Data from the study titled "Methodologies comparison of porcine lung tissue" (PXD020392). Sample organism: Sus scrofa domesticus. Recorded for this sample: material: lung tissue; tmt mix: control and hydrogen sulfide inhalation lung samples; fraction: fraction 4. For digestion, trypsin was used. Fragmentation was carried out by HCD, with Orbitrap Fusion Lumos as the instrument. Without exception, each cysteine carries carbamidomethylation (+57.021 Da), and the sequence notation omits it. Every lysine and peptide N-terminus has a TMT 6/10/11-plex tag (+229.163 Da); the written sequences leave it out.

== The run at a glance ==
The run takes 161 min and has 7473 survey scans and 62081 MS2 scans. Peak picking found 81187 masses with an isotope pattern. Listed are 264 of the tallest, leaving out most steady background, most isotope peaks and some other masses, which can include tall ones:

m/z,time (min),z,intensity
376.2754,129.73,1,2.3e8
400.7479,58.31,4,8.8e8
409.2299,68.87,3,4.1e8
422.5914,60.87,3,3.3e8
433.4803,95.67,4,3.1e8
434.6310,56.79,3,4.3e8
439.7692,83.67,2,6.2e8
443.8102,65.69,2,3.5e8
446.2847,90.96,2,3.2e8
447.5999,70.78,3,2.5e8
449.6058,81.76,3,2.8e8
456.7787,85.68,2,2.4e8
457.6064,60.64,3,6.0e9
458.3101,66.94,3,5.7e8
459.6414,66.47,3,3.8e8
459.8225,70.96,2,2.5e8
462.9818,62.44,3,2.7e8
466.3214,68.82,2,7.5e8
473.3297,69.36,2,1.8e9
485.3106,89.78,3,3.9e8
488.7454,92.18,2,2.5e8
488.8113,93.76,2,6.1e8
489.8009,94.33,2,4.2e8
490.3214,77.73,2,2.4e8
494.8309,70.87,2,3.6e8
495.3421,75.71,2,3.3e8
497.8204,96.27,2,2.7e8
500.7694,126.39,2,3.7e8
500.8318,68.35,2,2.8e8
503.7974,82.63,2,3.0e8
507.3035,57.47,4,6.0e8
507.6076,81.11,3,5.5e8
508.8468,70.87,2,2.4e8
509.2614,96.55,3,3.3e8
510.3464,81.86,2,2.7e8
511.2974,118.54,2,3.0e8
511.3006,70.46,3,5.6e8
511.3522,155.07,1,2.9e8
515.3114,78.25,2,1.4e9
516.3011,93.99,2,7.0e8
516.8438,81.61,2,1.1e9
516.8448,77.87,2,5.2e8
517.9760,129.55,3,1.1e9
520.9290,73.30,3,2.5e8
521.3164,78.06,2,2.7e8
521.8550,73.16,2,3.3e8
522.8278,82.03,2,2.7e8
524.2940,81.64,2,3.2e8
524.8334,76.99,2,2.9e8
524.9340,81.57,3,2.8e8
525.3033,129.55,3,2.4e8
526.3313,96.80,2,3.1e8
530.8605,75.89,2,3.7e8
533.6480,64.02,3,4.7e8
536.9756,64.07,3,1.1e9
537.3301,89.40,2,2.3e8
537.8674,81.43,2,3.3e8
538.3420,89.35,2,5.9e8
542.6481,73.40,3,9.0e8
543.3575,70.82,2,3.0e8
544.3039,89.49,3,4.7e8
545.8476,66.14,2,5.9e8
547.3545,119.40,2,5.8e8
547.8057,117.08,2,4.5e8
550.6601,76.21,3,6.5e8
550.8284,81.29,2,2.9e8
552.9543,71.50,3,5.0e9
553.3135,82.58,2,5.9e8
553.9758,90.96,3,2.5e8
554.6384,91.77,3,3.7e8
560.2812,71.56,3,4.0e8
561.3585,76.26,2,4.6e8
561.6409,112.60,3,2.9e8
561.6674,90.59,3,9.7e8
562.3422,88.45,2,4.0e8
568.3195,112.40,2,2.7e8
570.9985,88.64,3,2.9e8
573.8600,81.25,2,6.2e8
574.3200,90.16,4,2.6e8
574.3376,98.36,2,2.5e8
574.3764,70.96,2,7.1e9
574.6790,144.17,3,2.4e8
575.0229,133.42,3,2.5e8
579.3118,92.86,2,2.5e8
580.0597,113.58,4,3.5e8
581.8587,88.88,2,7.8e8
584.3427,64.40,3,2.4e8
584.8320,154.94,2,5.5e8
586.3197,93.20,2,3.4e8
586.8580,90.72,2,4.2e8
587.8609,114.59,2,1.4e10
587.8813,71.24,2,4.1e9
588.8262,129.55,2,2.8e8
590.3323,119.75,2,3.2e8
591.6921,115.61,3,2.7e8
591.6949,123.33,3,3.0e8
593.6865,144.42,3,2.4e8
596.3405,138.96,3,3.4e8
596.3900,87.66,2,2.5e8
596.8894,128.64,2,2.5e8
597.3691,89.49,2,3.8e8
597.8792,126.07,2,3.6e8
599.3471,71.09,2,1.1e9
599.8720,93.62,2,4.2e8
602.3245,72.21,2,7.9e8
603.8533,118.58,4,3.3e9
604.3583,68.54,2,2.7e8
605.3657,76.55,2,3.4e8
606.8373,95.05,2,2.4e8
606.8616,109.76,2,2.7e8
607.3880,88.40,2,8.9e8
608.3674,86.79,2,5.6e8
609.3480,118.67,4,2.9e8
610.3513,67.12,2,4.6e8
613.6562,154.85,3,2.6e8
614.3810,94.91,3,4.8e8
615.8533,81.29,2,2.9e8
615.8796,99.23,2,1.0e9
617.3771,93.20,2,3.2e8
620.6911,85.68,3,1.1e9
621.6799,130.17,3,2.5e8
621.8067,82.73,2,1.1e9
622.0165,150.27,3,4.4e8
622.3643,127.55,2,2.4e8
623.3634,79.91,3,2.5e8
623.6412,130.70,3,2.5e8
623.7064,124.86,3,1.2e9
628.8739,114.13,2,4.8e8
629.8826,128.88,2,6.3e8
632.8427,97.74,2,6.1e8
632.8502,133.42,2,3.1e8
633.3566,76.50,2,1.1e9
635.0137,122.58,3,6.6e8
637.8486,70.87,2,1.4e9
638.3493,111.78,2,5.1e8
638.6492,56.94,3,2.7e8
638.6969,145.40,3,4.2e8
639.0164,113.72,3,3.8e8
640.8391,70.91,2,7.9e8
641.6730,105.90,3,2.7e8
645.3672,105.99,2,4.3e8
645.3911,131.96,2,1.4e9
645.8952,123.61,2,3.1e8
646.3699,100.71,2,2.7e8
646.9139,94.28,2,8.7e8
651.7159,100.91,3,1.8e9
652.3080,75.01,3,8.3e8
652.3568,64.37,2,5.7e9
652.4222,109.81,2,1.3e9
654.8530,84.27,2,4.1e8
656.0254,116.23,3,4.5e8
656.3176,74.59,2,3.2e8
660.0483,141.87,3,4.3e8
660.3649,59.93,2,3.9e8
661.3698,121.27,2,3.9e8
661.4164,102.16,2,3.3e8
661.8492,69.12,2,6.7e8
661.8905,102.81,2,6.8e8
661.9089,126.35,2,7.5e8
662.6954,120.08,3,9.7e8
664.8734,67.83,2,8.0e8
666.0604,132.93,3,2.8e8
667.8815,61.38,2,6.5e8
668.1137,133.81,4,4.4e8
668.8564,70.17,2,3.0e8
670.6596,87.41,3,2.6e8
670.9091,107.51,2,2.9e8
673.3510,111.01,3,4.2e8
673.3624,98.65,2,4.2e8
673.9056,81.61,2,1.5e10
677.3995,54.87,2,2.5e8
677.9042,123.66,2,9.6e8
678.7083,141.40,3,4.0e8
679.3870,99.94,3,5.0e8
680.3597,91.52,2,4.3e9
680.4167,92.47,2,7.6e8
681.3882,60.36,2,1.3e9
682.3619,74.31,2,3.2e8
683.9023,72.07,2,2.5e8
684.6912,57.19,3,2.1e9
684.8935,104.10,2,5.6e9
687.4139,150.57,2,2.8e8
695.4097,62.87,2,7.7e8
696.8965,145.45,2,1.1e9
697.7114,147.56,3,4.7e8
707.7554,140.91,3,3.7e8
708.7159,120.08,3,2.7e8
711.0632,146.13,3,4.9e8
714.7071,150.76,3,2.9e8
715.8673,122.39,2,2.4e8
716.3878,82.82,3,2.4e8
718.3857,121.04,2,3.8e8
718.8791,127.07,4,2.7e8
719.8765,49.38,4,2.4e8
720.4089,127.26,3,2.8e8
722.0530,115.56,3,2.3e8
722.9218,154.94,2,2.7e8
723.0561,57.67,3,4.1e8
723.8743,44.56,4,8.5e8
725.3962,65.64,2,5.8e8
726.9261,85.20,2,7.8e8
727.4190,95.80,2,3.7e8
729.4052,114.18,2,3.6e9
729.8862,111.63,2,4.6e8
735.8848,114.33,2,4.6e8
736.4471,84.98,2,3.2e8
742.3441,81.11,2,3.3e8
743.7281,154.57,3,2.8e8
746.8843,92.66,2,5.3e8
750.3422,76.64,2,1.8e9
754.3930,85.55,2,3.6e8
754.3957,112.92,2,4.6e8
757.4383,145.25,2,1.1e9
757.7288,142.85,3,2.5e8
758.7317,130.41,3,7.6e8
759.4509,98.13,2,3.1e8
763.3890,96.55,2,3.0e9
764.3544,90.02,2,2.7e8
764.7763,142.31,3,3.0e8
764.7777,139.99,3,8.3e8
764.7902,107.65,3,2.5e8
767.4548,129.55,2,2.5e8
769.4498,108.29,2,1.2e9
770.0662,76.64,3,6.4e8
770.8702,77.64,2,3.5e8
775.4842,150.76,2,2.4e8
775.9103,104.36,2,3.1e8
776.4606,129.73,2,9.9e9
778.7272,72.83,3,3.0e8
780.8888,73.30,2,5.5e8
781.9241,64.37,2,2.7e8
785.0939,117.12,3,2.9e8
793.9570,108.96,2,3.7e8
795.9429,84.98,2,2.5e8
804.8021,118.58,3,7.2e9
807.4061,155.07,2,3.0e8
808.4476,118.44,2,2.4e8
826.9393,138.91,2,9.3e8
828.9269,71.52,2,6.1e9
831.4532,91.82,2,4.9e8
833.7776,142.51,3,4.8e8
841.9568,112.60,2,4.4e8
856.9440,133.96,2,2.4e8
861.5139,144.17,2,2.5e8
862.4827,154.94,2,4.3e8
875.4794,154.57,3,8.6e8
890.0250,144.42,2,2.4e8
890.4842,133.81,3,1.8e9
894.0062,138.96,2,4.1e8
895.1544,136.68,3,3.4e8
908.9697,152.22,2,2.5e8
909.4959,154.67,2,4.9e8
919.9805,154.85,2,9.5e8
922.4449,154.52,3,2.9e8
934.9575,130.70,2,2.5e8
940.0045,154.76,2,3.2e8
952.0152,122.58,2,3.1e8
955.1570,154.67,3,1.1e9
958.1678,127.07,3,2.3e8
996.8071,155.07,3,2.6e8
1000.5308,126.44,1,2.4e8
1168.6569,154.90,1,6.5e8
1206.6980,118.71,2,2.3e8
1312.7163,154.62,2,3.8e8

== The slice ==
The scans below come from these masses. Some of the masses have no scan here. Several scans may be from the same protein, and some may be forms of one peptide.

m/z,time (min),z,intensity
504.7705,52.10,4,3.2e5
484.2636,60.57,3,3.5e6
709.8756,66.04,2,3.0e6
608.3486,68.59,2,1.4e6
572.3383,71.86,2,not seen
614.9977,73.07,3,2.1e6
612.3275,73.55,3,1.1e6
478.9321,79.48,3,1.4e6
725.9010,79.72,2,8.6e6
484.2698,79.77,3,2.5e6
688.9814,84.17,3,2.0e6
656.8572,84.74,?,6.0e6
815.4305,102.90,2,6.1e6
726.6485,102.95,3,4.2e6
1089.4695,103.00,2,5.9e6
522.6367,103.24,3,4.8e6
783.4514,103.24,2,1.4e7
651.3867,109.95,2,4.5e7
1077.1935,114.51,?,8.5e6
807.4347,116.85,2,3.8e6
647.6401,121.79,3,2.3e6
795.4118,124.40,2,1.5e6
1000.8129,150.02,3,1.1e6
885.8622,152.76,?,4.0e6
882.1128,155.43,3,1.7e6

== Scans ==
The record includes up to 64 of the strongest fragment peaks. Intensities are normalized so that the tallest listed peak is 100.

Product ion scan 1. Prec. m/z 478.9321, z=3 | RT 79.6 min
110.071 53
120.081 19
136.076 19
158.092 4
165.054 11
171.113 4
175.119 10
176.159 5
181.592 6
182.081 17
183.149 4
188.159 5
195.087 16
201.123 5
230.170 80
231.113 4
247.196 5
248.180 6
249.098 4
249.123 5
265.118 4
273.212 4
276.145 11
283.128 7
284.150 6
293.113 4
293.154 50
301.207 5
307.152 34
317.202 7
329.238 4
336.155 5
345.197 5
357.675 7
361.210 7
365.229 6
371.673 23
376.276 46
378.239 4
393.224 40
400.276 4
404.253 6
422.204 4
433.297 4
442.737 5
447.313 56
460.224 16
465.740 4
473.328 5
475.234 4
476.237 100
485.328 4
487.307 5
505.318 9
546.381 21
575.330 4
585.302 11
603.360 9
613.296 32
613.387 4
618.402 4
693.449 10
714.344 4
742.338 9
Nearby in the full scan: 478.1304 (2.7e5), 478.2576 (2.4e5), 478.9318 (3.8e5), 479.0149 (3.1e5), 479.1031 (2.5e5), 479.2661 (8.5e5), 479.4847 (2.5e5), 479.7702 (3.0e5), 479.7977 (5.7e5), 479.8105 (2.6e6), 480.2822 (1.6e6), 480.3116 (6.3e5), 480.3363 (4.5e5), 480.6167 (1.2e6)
Matched peaks: 376.276 (y1); 447.313 (y2); 546.381 (y3); 693.449 (y4); 361.210 (b1); 476.237 (b2); 613.296 (b3); 307.152 (b3++); 742.338 (b4); 371.673 (b4++); 585.302 (a3); 714.344 (a4); 171.113 (internal VA); 110.071 (immonium H); 120.081 (immonium F); 230.170 (whole tag)
Suggested sequence: MDHEFVAK - 99%
From: Mediator of RNA polymerase II transcription subunit 18 (MED18, I3LR60)

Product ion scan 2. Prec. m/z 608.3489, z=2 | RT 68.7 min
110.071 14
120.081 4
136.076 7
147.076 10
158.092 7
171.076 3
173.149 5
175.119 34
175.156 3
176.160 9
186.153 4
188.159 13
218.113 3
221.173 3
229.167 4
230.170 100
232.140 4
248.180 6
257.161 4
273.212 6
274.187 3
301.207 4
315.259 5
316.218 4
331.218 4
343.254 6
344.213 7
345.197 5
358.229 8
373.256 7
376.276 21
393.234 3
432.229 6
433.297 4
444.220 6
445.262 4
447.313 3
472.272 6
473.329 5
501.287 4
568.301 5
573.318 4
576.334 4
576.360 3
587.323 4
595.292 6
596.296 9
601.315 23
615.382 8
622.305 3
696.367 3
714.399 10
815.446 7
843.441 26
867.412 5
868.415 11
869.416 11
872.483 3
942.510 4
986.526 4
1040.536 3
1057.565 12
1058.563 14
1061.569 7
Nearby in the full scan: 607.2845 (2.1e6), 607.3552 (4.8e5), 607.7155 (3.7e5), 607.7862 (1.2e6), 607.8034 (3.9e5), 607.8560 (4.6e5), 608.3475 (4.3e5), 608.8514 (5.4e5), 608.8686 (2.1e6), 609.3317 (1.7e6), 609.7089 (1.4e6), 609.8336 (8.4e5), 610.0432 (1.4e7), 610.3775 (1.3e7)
Matched peaks: 175.119 (y1); 274.187 (y2); 373.256 (y3); 615.382 (y5); 872.483 (y7); 344.213 (b1); 472.272 (b2); 601.315 (b3); 714.399 (b4); 843.441 (b5); 942.510 (b6); 158.092 (y1-NH3); 257.161 (y2-NH3); 316.218 (a1); 573.318 (a3); 815.446 (a5); 230.170 (whole tag)
Suggested sequence: NQELEVVR - 99%
From: Dynactin subunit 1 (DCTN1, A0A287B8J2)

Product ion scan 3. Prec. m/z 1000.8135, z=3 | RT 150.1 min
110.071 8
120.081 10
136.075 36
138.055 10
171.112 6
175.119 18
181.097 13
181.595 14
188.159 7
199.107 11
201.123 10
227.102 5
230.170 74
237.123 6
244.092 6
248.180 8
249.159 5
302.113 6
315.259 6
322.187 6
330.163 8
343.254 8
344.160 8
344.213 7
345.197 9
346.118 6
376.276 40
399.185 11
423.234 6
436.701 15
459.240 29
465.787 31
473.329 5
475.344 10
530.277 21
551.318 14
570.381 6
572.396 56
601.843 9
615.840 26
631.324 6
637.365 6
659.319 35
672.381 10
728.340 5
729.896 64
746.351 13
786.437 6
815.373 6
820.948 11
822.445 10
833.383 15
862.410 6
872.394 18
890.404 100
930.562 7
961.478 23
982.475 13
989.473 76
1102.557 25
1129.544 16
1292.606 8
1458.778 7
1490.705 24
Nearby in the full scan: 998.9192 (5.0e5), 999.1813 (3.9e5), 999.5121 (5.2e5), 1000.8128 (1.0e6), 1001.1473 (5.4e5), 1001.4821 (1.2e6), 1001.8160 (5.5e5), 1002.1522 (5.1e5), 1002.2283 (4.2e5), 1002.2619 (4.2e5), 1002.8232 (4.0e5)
Matched peaks: 175.119 (y1); 322.187 (y2); 423.234 (y3); 637.365 (y5); 822.445 (y7); 982.475 (y8); 1129.544 (y9); 1292.606 (y10); 1490.705 (y12); 344.213 (b1); 459.240 (b2); 530.277 (b3); 659.319 (b4); 746.351 (b5); 833.383 (b6); 890.404 (b7); 989.473 (b8); 1102.557 (b9); 728.340 (b5-H2O); 815.373 (b6-H2O); 872.394 (b7-H2O); 631.324 (a4); 862.410 (a7); 961.478 (a8); 171.112 (internal PT-CO); 181.097 (internal PT-H2O); 199.107 (internal PT); 346.118 (internal CGQ); 120.081 (immonium F); 136.075 (immonium Y); 230.170 (whole tag)
Suggested sequence: NDAESSGVLYSSAPTYFCGQTLTFR - 99%
From: Cytokine receptor-like factor 3 (CRLF3, A0A4X1THZ8)

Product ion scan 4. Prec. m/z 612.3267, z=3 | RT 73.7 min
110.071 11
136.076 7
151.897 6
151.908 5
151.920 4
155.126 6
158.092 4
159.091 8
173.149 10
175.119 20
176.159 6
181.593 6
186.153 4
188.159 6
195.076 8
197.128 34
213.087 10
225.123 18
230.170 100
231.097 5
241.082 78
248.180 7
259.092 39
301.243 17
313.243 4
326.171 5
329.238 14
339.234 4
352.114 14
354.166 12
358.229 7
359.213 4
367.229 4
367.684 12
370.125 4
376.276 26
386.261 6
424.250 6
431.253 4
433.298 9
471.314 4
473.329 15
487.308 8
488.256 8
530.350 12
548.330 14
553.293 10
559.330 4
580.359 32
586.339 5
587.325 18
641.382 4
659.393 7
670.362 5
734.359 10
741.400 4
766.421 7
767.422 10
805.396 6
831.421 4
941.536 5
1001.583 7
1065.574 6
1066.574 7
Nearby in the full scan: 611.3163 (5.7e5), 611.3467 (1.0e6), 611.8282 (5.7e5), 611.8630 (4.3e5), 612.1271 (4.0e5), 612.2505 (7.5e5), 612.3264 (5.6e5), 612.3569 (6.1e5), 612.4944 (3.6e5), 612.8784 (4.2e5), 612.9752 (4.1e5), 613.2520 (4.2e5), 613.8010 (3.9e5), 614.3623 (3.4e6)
Matched peaks: 376.276 (y1); 473.329 (y2); 530.350 (y3); 659.393 (y4); 359.213 (b1); 488.256 (b2); 587.325 (b3); 734.359 (b4); 805.396 (b5); 641.382 (y4-H2O); 670.362 (b4-CH4SO); 741.400 (b5-CH4SO); 559.330 (a3); 230.170 (whole tag)
Suggested sequence: EEVM(ox)AATQAEGPK - 99%
From: Peptidylprolyl isomerase domain and WD repeat-containing protein 1 (PPWD1, F1SKT8)

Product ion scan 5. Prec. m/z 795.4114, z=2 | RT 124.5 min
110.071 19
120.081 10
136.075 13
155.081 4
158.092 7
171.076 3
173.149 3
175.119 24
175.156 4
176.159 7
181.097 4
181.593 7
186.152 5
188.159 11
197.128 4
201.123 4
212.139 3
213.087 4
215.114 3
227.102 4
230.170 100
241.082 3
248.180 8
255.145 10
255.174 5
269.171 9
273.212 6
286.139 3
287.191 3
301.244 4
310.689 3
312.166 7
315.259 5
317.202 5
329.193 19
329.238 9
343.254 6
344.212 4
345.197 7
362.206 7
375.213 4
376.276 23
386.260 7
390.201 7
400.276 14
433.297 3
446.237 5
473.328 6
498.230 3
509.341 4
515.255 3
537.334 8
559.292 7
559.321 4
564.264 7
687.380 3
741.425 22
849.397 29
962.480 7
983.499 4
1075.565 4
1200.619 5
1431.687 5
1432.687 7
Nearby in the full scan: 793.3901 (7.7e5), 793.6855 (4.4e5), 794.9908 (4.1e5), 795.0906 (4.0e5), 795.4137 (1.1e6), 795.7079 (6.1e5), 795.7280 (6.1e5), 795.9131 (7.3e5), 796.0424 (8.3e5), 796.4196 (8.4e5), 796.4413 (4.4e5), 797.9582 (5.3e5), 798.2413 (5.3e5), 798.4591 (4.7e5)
Matched peaks: 175.119 (y1); 329.193 (y3); 515.255 (y5); 741.425 (y7); 1200.619 (y12); 390.201 (b1); 564.264 (b3); 849.397 (b6); 962.480 (b7); 1075.565 (b8); 158.092 (y1-NH3); 255.145 (y2-NH3); 312.166 (y3-NH3); 498.230 (y5-NH3); 362.206 (a1); 286.139 (internal LGD); 230.170 (whole tag)
Suggested sequence: CSSLGDLLGEGPR - 99%
From: Pleckstrin homology domain containing O2 (PLEKHO2, A0A8D0WER9)

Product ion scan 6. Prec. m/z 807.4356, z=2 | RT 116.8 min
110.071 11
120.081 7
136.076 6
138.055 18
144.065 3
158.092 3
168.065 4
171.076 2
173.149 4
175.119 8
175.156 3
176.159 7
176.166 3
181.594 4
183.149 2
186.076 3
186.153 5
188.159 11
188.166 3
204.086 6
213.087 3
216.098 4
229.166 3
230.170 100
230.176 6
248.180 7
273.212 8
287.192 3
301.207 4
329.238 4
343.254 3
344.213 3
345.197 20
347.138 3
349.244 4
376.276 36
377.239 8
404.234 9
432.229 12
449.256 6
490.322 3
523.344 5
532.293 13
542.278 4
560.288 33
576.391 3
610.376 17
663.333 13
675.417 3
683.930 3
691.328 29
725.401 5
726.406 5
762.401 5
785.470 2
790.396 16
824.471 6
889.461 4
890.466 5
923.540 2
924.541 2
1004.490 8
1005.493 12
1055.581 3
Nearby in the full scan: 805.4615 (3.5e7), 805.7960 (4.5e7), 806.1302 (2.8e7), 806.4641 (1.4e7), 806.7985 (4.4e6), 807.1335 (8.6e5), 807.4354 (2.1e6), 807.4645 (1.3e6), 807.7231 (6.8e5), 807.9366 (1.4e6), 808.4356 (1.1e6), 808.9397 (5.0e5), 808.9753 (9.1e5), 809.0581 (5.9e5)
Matched peaks: 376.276 (y1); 523.344 (y2); 610.376 (y3); 725.401 (y4); 824.471 (y5); 923.540 (y6); 345.197 (b1); 432.229 (b2); 560.288 (b3); 691.328 (b4); 790.396 (b5); 889.461 (b6); 1004.490 (b7); 542.278 (b3-H2O); 404.234 (a2); 532.293 (a3); 663.333 (a4); 762.401 (a5); 216.098 (internal SQ); 347.138 (internal SQM); 120.081 (immonium F); 230.170 (whole tag); 924.541 (y6 iso1)
Suggested sequence: DSQMVVDSFK - 99%
From: Formin-binding protein 1-like (FNBP1L, A0A8D1KTH2)

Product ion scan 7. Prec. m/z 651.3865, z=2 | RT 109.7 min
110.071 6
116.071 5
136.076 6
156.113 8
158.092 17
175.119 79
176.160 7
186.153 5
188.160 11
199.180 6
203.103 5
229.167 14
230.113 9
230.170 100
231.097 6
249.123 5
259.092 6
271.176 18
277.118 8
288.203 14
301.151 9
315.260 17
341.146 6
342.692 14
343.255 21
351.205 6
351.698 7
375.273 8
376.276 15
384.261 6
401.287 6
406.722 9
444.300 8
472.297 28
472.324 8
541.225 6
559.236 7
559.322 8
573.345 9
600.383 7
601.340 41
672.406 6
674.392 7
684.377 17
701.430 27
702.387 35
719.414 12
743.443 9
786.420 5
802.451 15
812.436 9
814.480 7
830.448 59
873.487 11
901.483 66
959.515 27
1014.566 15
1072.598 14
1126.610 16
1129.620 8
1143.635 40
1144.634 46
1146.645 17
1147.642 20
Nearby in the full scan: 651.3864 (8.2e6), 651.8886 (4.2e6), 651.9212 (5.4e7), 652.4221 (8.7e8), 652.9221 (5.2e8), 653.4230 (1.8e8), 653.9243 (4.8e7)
Matched peaks: 175.119 (y1); 288.203 (y2); 401.287 (y3); 472.324 (y4); 600.383 (y5); 701.430 (y6); 959.515 (y8); 343.255 (b1); 472.297 (b2); 601.340 (b3); 702.387 (b4); 830.448 (b5); 901.483 (b6); 1014.566 (b7); 158.092 (y1-NH3); 271.176 (y2-NH3); 384.261 (y3-NH3); 684.377 (b4-H2O); 812.436 (b5-H2O); 315.260 (a1); 444.300 (a2); 573.345 (a3); 674.392 (a4); 802.451 (a5); 873.487 (a6); 203.103 (internal ET-CO); 230.113 (internal TQ); 231.097 (internal ET); 259.092 (internal EE); 301.151 (internal TQA); 230.170 (whole tag)
Suggested sequence: LEETQALLR - 99%
From: Dynactin subunit 1 (DCTN1, A0A287B8J2)

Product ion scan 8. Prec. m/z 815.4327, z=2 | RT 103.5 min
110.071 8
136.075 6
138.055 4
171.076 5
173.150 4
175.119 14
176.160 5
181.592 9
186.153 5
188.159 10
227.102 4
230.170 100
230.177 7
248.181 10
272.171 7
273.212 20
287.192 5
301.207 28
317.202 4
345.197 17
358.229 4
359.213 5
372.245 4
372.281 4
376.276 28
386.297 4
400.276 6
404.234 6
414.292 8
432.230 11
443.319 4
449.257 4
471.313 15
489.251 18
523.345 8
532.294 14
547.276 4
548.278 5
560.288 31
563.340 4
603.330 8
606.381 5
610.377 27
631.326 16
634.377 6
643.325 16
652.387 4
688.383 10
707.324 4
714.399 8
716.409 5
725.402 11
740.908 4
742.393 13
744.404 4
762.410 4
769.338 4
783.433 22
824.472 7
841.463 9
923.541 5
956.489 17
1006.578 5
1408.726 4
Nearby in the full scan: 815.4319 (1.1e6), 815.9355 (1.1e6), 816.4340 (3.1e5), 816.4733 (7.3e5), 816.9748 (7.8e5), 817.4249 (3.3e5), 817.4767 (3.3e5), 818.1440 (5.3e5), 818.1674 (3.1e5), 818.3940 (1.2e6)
Against scan 6, this peptide measures about 15.99 Da heavier. The peaks in common include that scan's b2, b3, y1, y2, y3, y4, y5 and y6. Shifted by that mass: that scan's b4 to 707.324.
Matched peaks: 376.276 (y1); 523.345 (y2); 610.377 (y3); 725.402 (y4); 824.472 (y5); 923.541 (y6); 345.197 (b1); 432.230 (b2); 560.288 (b3); 707.324 (b4); 1006.578 (y7-CH4SO); 643.325 (b4-CH4SO); 742.393 (b5-CH4SO); 841.463 (b6-CH4SO); 956.489 (b7-CH4SO); 317.202 (a1); 404.234 (a2); 532.294 (a3); 783.433 (prec-CH4SO++); 230.170 (whole tag)
Suggested sequence: DSQM(ox)VVDSFK - 99%
From: Formin-binding protein 1-like (FNBP1L, A0A8D1KTH2)

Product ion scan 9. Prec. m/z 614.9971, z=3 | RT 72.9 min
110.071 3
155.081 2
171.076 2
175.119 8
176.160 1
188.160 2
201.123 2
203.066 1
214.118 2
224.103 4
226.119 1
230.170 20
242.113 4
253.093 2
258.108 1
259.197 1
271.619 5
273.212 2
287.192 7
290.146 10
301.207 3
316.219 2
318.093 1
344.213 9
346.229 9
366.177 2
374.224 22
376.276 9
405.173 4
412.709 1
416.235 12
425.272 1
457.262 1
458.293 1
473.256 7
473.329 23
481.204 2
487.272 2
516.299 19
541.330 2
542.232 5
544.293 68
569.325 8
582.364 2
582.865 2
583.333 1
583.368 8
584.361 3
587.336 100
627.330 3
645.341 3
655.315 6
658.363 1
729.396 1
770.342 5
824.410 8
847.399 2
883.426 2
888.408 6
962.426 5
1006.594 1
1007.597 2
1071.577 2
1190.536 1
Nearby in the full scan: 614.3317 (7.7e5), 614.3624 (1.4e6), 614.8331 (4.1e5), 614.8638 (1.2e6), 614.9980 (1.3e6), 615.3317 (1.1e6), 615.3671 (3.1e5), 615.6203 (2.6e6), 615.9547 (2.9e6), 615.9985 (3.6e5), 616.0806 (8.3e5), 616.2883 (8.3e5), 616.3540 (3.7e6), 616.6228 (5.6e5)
Matched peaks: 376.276 (y1); 473.329 (y2); 344.213 (b1); 569.325 (b3); 888.408 (b6); 584.361 (y3-NH3); 824.410 (b6-CH4SO); 316.219 (a1); 541.330 (a3); 230.170 (whole tag)
Suggested sequence: NPQM(ox)GDPGSLQPK - 90%
From: Formin-binding protein 1-like (FNBP1L, A0A8D1KTH2)
Probably co-isolated: ADGATSDDLDLHDDR, 3+, precursor 615.62. Ions: 175.119 (y1); 290.146 (y2); 405.173 (y3); 416.235 (b2); 473.256 (b3); 542.232 (y4); 544.293 (b4); 645.341 (b5); 655.315 (y5); 770.342 (y6); 847.399 (b7); 883.426 (y7); 962.426 (b8); 1190.536 (b10)

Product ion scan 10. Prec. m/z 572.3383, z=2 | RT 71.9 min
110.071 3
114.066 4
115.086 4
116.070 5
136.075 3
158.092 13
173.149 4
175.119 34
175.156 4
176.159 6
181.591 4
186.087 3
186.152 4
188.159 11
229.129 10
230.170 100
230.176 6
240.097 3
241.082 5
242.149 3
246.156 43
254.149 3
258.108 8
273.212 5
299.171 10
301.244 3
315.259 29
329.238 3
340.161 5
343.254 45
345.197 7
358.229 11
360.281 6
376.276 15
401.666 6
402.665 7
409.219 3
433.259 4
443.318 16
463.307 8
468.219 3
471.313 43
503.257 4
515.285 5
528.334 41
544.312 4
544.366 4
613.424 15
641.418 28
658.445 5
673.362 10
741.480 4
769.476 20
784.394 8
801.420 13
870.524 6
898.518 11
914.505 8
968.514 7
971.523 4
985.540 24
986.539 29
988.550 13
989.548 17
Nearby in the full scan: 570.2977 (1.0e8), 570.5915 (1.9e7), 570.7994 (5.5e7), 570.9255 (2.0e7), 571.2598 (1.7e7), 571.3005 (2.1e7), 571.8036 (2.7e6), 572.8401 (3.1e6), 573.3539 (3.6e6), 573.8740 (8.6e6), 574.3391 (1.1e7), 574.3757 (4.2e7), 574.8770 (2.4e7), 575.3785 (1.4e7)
Matched peaks: 175.119 (y1); 246.156 (y2); 503.257 (y4); 673.362 (y6); 801.420 (y7); 343.254 (b1); 471.313 (b2); 528.334 (b3); 641.418 (b4); 769.476 (b5); 898.518 (b6); 158.092 (y1-NH3); 229.129 (y2-NH3); 784.394 (y7-NH3); 315.259 (a1); 443.318 (a2); 613.424 (a4); 741.480 (a5); 870.524 (a6); 186.087 (internal QG); 240.097 (internal QE-H2O); 242.149 (internal LQ); 258.108 (internal QE); 299.171 (internal QGL); 230.170 (whole tag)
Suggested sequence: LQGLQEAR - 99%
From: Cytokine receptor-like factor 3 (CRLF3, A0A4X1THZ8)

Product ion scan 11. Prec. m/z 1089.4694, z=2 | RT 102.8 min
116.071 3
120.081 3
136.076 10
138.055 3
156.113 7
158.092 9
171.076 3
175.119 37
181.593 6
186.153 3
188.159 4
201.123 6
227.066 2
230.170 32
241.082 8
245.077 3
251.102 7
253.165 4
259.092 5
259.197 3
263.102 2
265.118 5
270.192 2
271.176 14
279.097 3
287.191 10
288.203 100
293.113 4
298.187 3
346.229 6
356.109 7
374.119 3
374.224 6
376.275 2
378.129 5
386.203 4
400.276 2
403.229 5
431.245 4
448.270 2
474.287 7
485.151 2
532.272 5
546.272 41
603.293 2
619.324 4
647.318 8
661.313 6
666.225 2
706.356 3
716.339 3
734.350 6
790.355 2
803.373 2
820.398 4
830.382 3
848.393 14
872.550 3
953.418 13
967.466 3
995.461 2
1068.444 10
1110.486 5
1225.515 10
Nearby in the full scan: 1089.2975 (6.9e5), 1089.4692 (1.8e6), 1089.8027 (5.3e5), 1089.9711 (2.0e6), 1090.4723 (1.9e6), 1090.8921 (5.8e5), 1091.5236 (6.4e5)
Matched peaks: 175.119 (y1); 288.203 (y2); 403.229 (y3); 532.272 (y4); 661.313 (y5); 790.355 (y6); 953.418 (y7); 1068.444 (y8); 287.191 (b1); 374.224 (b2); 431.245 (b3); 546.272 (b4); 647.318 (b5); 734.350 (b6); 848.393 (b7); 995.461 (b8); 1110.486 (b9); 1225.515 (b10); 158.092 (y1-NH3); 270.192 (y2-H2O); 271.176 (y2-NH3); 386.203 (y3-NH3); 716.339 (b6-H2O); 830.382 (b7-H2O); 259.197 (a1); 346.229 (a2); 619.324 (a5); 706.356 (a6); 820.398 (a7); 967.466 (a8); 227.066 (internal ED-H2O); 241.082 (internal EE-H2O); 245.077 (internal ED); 251.102 (internal DY-CO); 259.092 (internal EE); 263.102 (internal FD); 265.118 (internal YE-CO); 279.097 (internal DY); 293.113 (internal YE); 356.109 (internal EED-H2O); 374.119 (internal EED); 378.129 (internal FDD); 120.081 (immonium F); 136.076 (immonium Y); 230.170 (whole tag)
Suggested sequence: GSGDTSNFDDYEEEDIR - 99%
From: cAMP-dependent protein kinase catalytic subunit beta (PRKACB, P05383)

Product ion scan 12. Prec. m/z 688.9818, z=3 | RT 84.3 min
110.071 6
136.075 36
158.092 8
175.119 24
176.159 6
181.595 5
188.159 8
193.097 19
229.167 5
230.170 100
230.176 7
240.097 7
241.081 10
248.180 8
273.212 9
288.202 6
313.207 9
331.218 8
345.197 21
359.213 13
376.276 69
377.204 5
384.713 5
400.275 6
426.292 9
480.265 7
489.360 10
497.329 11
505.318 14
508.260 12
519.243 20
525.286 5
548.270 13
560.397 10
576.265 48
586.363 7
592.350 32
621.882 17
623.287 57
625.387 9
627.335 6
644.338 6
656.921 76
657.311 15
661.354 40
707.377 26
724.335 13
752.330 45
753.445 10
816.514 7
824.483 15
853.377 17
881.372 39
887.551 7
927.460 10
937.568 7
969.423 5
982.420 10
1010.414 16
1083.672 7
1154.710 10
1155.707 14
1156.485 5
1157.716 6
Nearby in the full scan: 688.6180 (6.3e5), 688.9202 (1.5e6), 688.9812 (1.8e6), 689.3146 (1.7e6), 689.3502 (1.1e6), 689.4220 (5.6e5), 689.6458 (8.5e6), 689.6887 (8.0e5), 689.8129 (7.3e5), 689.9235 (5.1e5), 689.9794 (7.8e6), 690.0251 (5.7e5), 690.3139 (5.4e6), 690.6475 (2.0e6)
Matched peaks: 376.276 (y1); 505.318 (y2); 592.350 (y3); 707.377 (y4); 927.460 (y6); 657.311 (y9++); 345.197 (b1); 508.260 (b2); 623.287 (b3); 752.330 (b4); 881.372 (b5); 1010.414 (b6); 480.265 (a2); 724.335 (a4); 853.377 (a5); 982.420 (a6); 136.075 (immonium Y); 230.170 (whole tag)
Suggested sequence: DYDEEEQGYDSEK - 99%
From: Serine and arginine rich splicing factor 11 (SRSF11, A0A4X1UC60)

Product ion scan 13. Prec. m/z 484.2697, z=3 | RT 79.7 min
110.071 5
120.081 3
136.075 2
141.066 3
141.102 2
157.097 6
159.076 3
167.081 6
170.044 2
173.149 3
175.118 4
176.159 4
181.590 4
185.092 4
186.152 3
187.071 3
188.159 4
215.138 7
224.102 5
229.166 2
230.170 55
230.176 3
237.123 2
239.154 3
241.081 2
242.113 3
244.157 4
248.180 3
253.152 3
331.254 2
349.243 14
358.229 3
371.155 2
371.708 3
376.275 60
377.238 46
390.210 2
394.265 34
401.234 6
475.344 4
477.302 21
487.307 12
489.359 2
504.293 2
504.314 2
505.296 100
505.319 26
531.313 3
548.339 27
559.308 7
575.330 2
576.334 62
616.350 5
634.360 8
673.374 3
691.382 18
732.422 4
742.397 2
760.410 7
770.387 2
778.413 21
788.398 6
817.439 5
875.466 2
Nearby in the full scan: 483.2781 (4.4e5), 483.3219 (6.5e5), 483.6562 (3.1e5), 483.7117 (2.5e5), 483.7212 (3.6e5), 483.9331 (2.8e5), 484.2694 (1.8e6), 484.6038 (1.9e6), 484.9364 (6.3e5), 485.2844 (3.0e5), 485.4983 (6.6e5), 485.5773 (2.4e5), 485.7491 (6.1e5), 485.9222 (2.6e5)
Matched peaks: 376.275 (y1); 505.319 (y2); 634.360 (y3); 691.382 (y4); 778.413 (y5); 875.466 (y6); 377.238 (b1); 505.296 (b2); 576.334 (b3); 817.439 (b6); 487.307 (y2-H2O); 244.157 (y2-H2O++); 616.350 (y3-H2O); 673.374 (y4-H2O); 559.308 (b3-NH3); 349.243 (a1); 477.302 (a2); 548.339 (a3); 157.097 (internal PS-CO); 159.076 (internal GE-CO); 167.081 (internal PS-H2O); 185.092 (internal PS); 187.071 (internal GE); 224.102 (internal PSG-H2O); 242.113 (internal PSG); 371.155 (internal PSGE); 120.081 (immonium F); 230.170 (whole tag)
Suggested sequence: FQAPSGEEK - 99%
From: Pleckstrin homology domain containing O2 (PLEKHO2, A0A8D0WER9)

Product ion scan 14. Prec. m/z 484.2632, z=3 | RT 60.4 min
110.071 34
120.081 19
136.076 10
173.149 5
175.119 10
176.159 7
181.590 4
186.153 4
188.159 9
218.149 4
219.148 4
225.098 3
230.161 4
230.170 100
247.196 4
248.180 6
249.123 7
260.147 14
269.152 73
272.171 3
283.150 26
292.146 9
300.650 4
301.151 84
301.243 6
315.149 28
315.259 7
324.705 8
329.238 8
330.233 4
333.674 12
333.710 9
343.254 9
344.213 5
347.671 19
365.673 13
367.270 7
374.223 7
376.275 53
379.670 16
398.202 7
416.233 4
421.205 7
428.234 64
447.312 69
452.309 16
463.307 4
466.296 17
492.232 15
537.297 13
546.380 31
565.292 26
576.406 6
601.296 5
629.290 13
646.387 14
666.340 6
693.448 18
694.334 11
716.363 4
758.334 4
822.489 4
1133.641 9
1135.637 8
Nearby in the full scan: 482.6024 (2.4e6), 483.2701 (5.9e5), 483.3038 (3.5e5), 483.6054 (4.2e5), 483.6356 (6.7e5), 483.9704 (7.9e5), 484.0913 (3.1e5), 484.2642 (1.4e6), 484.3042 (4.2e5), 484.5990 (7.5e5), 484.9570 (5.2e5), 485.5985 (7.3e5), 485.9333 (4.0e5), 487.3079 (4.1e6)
Relative to scan 1, the neutral mass is about 15.99 Da heavier. The peaks in common include that scan's y1, y2, y3 and y4. Moved by the same mass, divided by the ion's charge: that scan's b2 to 492.232, b3 to 629.290, b3++ to 315.149, b4 to 758.334, b4++ to 379.670.
Matched peaks: 376.275 (y1); 447.312 (y2); 546.380 (y3); 693.448 (y4); 822.489 (y5); 492.232 (b2); 629.290 (b3); 315.149 (b3++); 758.334 (b4); 379.670 (b4++); 428.234 (b2-CH4SO); 565.292 (b3-CH4SO); 694.334 (b4-CH4SO); 601.296 (a3); 110.071 (immonium H); 120.081 (immonium F); 230.170 (whole tag)
Suggested sequence: M(ox)DHEFVAK - 99%
From: Mediator of RNA polymerase II transcription subunit 18 (MED18, I3LR60)

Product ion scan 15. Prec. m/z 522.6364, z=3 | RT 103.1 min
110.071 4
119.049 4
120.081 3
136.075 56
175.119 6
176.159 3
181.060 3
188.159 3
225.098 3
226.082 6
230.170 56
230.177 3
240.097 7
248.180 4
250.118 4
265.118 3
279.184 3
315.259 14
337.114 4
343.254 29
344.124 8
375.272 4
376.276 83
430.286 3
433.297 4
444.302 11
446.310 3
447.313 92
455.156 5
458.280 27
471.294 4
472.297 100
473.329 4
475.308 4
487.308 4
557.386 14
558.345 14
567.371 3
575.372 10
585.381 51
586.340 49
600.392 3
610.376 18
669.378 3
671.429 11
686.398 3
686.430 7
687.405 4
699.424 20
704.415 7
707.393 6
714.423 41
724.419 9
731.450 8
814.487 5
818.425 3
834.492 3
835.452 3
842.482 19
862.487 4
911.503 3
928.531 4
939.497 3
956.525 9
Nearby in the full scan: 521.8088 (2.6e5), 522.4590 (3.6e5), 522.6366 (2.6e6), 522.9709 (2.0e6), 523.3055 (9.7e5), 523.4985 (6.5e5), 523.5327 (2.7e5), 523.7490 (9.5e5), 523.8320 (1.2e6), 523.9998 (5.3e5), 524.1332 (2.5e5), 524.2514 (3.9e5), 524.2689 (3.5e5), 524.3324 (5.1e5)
Matched peaks: 376.276 (y1); 447.313 (y2); 610.376 (y3); 724.419 (y4); 343.254 (b1); 472.297 (b2); 585.381 (b3); 714.423 (b4); 842.482 (b5); 956.525 (b6); 430.286 (y2-NH3); 707.393 (y4-NH3); 835.452 (y5-NH3); 567.371 (b3-H2O); 939.497 (b6-NH3); 315.259 (a1); 444.302 (a2); 557.386 (a3); 686.430 (a4); 814.487 (a5); 928.531 (a6); 136.075 (immonium Y); 230.170 (whole tag)
Suggested sequence: IEIEQNYAK - 99%
From: Formin-binding protein 1-like (FNBP1L, A0A8D1KTH2)

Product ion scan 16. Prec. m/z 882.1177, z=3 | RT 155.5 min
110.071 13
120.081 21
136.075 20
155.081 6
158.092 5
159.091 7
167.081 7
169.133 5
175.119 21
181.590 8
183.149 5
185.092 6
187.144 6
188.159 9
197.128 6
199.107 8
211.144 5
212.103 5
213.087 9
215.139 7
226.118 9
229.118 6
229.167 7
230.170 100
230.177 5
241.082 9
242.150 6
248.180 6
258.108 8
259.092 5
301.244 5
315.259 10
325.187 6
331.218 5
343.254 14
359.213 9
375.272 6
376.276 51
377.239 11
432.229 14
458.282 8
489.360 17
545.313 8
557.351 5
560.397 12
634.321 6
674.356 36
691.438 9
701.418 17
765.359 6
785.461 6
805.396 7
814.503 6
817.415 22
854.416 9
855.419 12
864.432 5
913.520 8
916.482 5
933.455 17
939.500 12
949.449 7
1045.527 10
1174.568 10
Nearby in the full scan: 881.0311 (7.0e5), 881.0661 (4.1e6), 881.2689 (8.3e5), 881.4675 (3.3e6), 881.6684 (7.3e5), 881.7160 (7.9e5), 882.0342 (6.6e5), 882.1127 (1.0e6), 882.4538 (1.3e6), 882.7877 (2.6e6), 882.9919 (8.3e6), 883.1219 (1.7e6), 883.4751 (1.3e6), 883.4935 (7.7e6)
Matched peaks: 175.119 (y1); 939.500 (y9); 359.213 (b1); 817.415 (b5); 916.482 (b6); 1045.527 (b7); 1174.568 (b8); 158.092 (y1-NH3); 331.218 (a1); 110.071 (immonium H); 230.170 (whole tag)
Suggested sequence: ETIEDVEEMLSSLPGVTSVHSR - 90%
From: 26S proteasome non-ATPase regulatory subunit 13 (PSMD13, A0A5G2R6X9)
Probably co-isolated: SDLEM(ox)QYETLQEELMALK, 3+, precursor 882.45. Ions: 376.276 (y1); 432.229 (b2); 489.360 (y2); 545.313 (b3); 560.397 (y3); 674.356 (b4); 691.438 (y4); 949.449 (b6)

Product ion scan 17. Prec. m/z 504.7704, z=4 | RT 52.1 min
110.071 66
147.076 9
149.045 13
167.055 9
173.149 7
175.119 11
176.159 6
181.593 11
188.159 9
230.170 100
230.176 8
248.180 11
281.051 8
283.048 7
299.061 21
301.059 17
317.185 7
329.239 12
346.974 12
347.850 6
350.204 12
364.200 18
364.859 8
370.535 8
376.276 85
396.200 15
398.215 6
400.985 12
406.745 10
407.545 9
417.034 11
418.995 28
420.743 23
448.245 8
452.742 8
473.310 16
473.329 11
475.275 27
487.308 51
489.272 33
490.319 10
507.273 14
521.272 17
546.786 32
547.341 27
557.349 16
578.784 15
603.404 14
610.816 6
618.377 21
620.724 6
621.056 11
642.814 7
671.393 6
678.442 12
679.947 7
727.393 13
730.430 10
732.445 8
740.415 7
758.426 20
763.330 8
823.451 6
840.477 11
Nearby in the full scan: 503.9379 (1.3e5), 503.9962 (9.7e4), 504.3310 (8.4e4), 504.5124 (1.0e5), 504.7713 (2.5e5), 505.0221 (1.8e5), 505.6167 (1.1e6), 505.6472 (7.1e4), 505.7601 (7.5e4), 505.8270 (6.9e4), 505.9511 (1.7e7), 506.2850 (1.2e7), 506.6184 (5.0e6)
Matched peaks: 376.276 (y1); 603.404 (y3); 732.445 (y4); 396.200 (b4++); 452.742 (b5++); 521.272 (b6++); 347.850 (b6+++); 578.784 (b7++); 642.814 (b8++); 487.308 (y2-NH3); 727.393 (b4-CH4SO); 840.477 (b5-CH4SO); 110.071 (immonium H); 230.170 (whole tag)
Suggested sequence: RM(ox)EELHN(deam)QEVQK - 99%
From: Non-POU domain-containing octamer-binding protein (A0A8D0YYW2)

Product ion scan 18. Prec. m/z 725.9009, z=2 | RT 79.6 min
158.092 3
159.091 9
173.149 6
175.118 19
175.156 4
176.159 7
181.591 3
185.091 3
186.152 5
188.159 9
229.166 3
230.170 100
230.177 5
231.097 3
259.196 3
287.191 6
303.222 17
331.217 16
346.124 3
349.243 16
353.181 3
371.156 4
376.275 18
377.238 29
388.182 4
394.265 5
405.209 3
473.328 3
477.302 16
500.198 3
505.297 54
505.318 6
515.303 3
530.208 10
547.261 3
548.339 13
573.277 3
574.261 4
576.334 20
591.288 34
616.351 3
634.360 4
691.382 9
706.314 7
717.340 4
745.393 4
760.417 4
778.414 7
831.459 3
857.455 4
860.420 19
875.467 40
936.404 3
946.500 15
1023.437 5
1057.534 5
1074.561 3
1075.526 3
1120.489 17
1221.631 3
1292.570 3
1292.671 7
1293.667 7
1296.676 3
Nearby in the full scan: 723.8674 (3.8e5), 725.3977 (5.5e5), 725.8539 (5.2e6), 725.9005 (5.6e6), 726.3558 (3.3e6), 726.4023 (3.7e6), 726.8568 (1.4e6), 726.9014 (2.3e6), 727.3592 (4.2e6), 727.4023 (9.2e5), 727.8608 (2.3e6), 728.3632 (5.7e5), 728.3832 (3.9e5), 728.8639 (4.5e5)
Same neutral mass as scan 13, at another charge and at about the same time. Recurring here: that scan's b2, b3, y1, y2, y3, y4, y5 and y6.
Matched peaks: 376.275 (y1); 505.318 (y2); 634.360 (y3); 691.382 (y4); 778.414 (y5); 875.467 (y6); 1074.561 (y8); 377.238 (b1); 505.297 (b2); 576.334 (b3); 760.417 (b5); 1075.526 (b8); 616.351 (y3-H2O); 857.455 (y6-H2O); 349.243 (a1); 477.302 (a2); 548.339 (a3); 185.091 (internal PS); 371.156 (internal PSGE); 500.198 (internal PSGEE); 230.170 (whole tag)
Suggested sequence: FQAPSGEEK - 99%
From: Pleckstrin homology domain containing O2 (PLEKHO2, A0A8D0WER9)
Probably co-isolated: TPSTEDWTER, 2+, precursor 725.85. Ions: 175.118 (y1); 405.209 (y3); 515.303 (b3); 591.288 (y4); 706.314 (y5); 745.393 (b5); 860.420 (b6); 936.404 (y7); 1023.437 (y8); 1120.489 (y9)

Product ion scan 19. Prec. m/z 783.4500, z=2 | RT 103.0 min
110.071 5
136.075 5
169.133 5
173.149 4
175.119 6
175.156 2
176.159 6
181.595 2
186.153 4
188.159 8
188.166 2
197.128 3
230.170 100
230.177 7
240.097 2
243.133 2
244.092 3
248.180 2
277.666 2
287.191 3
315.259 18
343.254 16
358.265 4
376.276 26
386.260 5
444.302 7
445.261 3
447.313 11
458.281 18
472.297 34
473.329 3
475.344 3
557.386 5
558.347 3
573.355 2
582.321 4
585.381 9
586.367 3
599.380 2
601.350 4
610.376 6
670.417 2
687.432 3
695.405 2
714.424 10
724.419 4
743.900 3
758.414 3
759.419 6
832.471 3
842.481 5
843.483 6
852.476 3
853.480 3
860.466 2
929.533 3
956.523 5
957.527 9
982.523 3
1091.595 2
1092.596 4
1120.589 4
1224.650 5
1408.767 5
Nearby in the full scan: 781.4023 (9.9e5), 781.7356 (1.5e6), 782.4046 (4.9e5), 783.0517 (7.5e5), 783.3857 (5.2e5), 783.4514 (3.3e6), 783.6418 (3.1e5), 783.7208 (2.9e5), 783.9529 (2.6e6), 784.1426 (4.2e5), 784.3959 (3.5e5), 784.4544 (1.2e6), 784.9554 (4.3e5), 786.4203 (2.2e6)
The same neutral mass as scan 15, in a different charge state and at about the same time. Shared peaks include that scan's b3, b4, b5, b6, y1, y2, y3 and y4.
Matched peaks: 376.276 (y1); 447.313 (y2); 610.376 (y3); 724.419 (y4); 852.476 (y5); 343.254 (b1); 472.297 (b2); 585.381 (b3); 714.424 (b4); 842.481 (b5); 956.523 (b6); 358.265 (y1-H2O); 315.259 (a1); 444.302 (a2); 557.386 (a3); 136.075 (immonium Y); 230.170 (whole tag); 853.480 (y5 iso1)
Suggested sequence: IEIEQNYAK - 99%
From: Formin-binding protein 1-like (FNBP1L, A0A8D1KTH2)
Probably co-isolated: GVSQTGTPVCEEDGDAGLGIR, 3+, precursor 783.05. Ions: 175.119 (y1); 386.260 (b2); 586.367 (y6); 601.350 (b4); 758.414 (y8); 759.419 (b6); 860.466 (b7); 957.527 (b8)

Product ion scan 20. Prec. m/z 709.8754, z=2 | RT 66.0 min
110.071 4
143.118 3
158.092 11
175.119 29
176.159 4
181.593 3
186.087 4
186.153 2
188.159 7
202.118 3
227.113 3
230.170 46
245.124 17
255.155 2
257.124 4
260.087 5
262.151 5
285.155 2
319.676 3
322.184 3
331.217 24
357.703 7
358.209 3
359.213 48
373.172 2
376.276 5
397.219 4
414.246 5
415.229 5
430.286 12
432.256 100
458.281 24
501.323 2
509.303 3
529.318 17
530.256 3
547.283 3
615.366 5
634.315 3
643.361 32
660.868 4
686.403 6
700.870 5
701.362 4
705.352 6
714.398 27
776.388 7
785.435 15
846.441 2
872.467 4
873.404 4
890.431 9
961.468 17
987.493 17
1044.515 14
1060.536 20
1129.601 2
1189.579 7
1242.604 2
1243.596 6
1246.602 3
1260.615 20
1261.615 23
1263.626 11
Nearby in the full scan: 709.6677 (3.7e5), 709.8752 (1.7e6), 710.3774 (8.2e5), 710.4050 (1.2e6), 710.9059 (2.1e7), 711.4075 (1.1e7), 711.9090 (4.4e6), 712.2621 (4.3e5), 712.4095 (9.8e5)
Matched peaks: 175.119 (y1); 262.151 (y2); 432.256 (y4); 547.283 (y5); 634.315 (y6); 705.352 (y7); 776.388 (y8); 890.431 (y9); 961.468 (y10); 1060.536 (y11); 359.213 (b1); 458.281 (b2); 529.318 (b3); 643.361 (b4); 714.398 (b5); 785.435 (b6); 872.467 (b7); 987.493 (b8); 1044.515 (b9); 158.092 (y1-NH3); 245.124 (y2-NH3); 358.209 (y3-NH3); 414.246 (y4-H2O); 415.229 (y4-NH3); 530.256 (y5-NH3); 873.404 (y9-NH3); 331.217 (a1); 430.286 (a2); 501.323 (a3); 615.366 (a4); 686.403 (a5); 700.870 (prec-H2O++); 701.362 (prec-NH3++); 186.087 (internal AN); 257.124 (internal ANA); 260.087 (internal SDG); 285.155 (internal VAN); 373.172 (internal SDGL); 230.170 (whole tag)
Suggested sequence: EVANAASDGLSR - 99%
From: Pleckstrin homology domain containing O2 (PLEKHO2, A0A8D0WER9)

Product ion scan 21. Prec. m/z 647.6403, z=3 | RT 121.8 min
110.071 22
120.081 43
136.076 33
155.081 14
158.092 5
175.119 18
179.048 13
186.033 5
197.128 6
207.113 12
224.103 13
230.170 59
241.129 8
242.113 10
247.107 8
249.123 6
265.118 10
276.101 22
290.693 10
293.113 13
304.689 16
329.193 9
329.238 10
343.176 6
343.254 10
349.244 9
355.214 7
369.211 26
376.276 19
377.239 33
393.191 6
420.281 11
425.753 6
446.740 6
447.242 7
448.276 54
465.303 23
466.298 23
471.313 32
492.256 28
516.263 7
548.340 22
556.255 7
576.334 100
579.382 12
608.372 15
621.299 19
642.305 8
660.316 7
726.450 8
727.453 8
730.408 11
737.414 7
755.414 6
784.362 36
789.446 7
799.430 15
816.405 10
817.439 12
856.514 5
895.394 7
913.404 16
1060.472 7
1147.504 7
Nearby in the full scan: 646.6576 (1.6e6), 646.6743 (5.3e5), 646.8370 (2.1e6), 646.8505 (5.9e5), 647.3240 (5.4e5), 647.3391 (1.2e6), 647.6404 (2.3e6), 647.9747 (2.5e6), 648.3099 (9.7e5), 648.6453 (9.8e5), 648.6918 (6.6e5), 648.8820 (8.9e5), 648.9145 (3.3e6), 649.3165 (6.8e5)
Matched peaks: 175.119 (y1); 393.191 (y3); 556.255 (y4); 377.239 (b1); 448.276 (b2); 576.334 (b3); 730.408 (b5); 817.439 (b6); 158.092 (y1-NH3); 329.193 (y3-CH4SO); 492.256 (y4-CH4SO); 621.299 (y5-CH4SO); 784.362 (y6-CH4SO); 913.404 (y7-CH4SO); 1060.472 (y8-CH4SO); 1147.504 (y9-CH4SO); 799.430 (b6-H2O); 349.244 (a1); 420.281 (a2); 548.340 (a3); 789.446 (a6); 224.103 (internal PGS-H2O); 242.113 (internal PGS); 120.081 (immonium F); 136.076 (immonium Y); 230.170 (whole tag)
Suggested sequence: FAQPGSFEYEYAM(ox)R - 99%
From: Non-POU domain-containing octamer-binding protein (A0A8D0YYW2)

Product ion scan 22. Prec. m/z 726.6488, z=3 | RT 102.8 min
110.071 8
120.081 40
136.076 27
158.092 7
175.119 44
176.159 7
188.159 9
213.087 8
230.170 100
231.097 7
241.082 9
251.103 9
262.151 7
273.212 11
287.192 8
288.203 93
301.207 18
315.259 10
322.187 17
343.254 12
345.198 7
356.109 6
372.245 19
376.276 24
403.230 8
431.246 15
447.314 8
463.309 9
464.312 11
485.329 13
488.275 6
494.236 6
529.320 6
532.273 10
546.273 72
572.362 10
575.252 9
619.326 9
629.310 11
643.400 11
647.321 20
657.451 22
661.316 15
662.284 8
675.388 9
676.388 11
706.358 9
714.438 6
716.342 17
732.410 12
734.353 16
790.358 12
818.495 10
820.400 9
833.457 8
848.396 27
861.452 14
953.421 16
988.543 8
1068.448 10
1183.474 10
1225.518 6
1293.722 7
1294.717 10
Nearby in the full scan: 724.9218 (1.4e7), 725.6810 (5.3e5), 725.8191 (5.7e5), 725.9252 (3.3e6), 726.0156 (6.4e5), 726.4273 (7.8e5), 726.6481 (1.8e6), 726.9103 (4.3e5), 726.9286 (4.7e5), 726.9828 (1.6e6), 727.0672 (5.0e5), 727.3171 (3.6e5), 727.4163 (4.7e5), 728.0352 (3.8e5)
The same neutral mass as scan 11, in a different charge state and at about the same time. Shared peaks include scan 11's y1, y2, y3, y4, y5, y6, y7 and y8.
Matched peaks: 175.119 (y1); 288.203 (y2); 403.230 (y3); 532.273 (y4); 661.316 (y5); 790.358 (y6); 953.421 (y7); 1068.448 (y8); 1183.474 (y9); 287.192 (b1); 431.246 (b3); 546.273 (b4); 647.321 (b5); 734.353 (b6); 848.396 (b7); 1225.518 (b10); 158.092 (y1-NH3); 629.310 (b5-H2O); 716.342 (b6-H2O); 619.326 (a5); 706.358 (a6); 820.400 (a7); 120.081 (immonium F); 136.076 (immonium Y); 230.170 (whole tag)
Suggested sequence: GSGDTSNFDDYEEEDIR - 99%
From: cAMP-dependent protein kinase catalytic subunit beta (PRKACB, P05383)

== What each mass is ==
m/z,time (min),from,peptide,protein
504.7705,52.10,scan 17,RM(ox)EELHN(deam)QEVQK,Non-POU domain-containing octamer-binding protein (A0A8D0YYW2)
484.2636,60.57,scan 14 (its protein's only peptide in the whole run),M(ox)DHEFVAK,MED18 (rests on one peptide)
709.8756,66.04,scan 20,EVANAASDGLSR,PLEKHO2
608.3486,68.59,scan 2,NQELEVVR,DCTN1
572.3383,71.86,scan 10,LQGLQEAR,CRLF3
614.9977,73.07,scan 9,NPQM(ox)GDPGSLQPK,FNBP1L
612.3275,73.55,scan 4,EEVM(ox)AATQAEGPK,PPWD1
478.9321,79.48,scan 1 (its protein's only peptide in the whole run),MDHEFVAK,MED18 (rests on one peptide)
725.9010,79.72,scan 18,FQAPSGEEK,PLEKHO2
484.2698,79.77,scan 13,FQAPSGEEK,PLEKHO2
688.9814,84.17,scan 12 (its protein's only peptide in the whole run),DYDEEEQGYDSEK,SRSF11 (rests on one peptide)
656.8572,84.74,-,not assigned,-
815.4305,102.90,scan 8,DSQM(ox)VVDSFK,FNBP1L
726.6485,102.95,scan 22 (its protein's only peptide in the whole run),GSGDTSNFDDYEEEDIR,PRKACB (rests on one peptide)
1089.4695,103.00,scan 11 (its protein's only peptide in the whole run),GSGDTSNFDDYEEEDIR,PRKACB (rests on one peptide)
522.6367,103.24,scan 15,IEIEQNYAK,FNBP1L
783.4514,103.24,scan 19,IEIEQNYAK,FNBP1L
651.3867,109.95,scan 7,LEETQALLR,DCTN1
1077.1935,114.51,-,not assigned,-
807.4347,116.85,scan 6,DSQMVVDSFK,FNBP1L
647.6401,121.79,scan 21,FAQPGSFEYEYAM(ox)R,Non-POU domain-containing octamer-binding protein (A0A8D0YYW2)
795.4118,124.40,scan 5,CSSLGDLLGEGPR,PLEKHO2
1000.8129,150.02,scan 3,NDAESSGVLYSSAPTYFCGQTLTFR,CRLF3
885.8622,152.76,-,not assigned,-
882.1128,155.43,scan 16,ETIEDVEEMLSSLPGVTSVHSR,PSMD13

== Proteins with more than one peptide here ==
- Scans 2 and 7: 2 peptides of Dynactin subunit 1 (DCTN1, A0A287B8J2). These scans cover residues 399-406 and 998-1006 of its 1281 residues.
- Scans 3 and 10: 2 peptides of Cytokine receptor-like factor 3 (CRLF3, A0A4X1THZ8). These scans cover residues 30-37 and 292-316 of its 451 residues.
- Scans 5, 13, 18 and 20: 3 peptides of Pleckstrin homology domain containing O2 (PLEKHO2, A0A8D0WER9). These scans cover residues 104-112, 166-177 and 402-414 of its 504 residues.
- Scans 6, 8, 9, 15 and 19: 3 peptides of Formin-binding protein 1-like (FNBP1L, A0A8D1KTH2). These scans cover residues 36-44, 263-272 and 438-450 of its 609 residues.
- Scans 17 and 21: 2 peptides of Non-POU domain-containing octamer-binding protein (A0A8D0YYW2). These scans cover residues 491-504 and 559-570 of its 705 residues.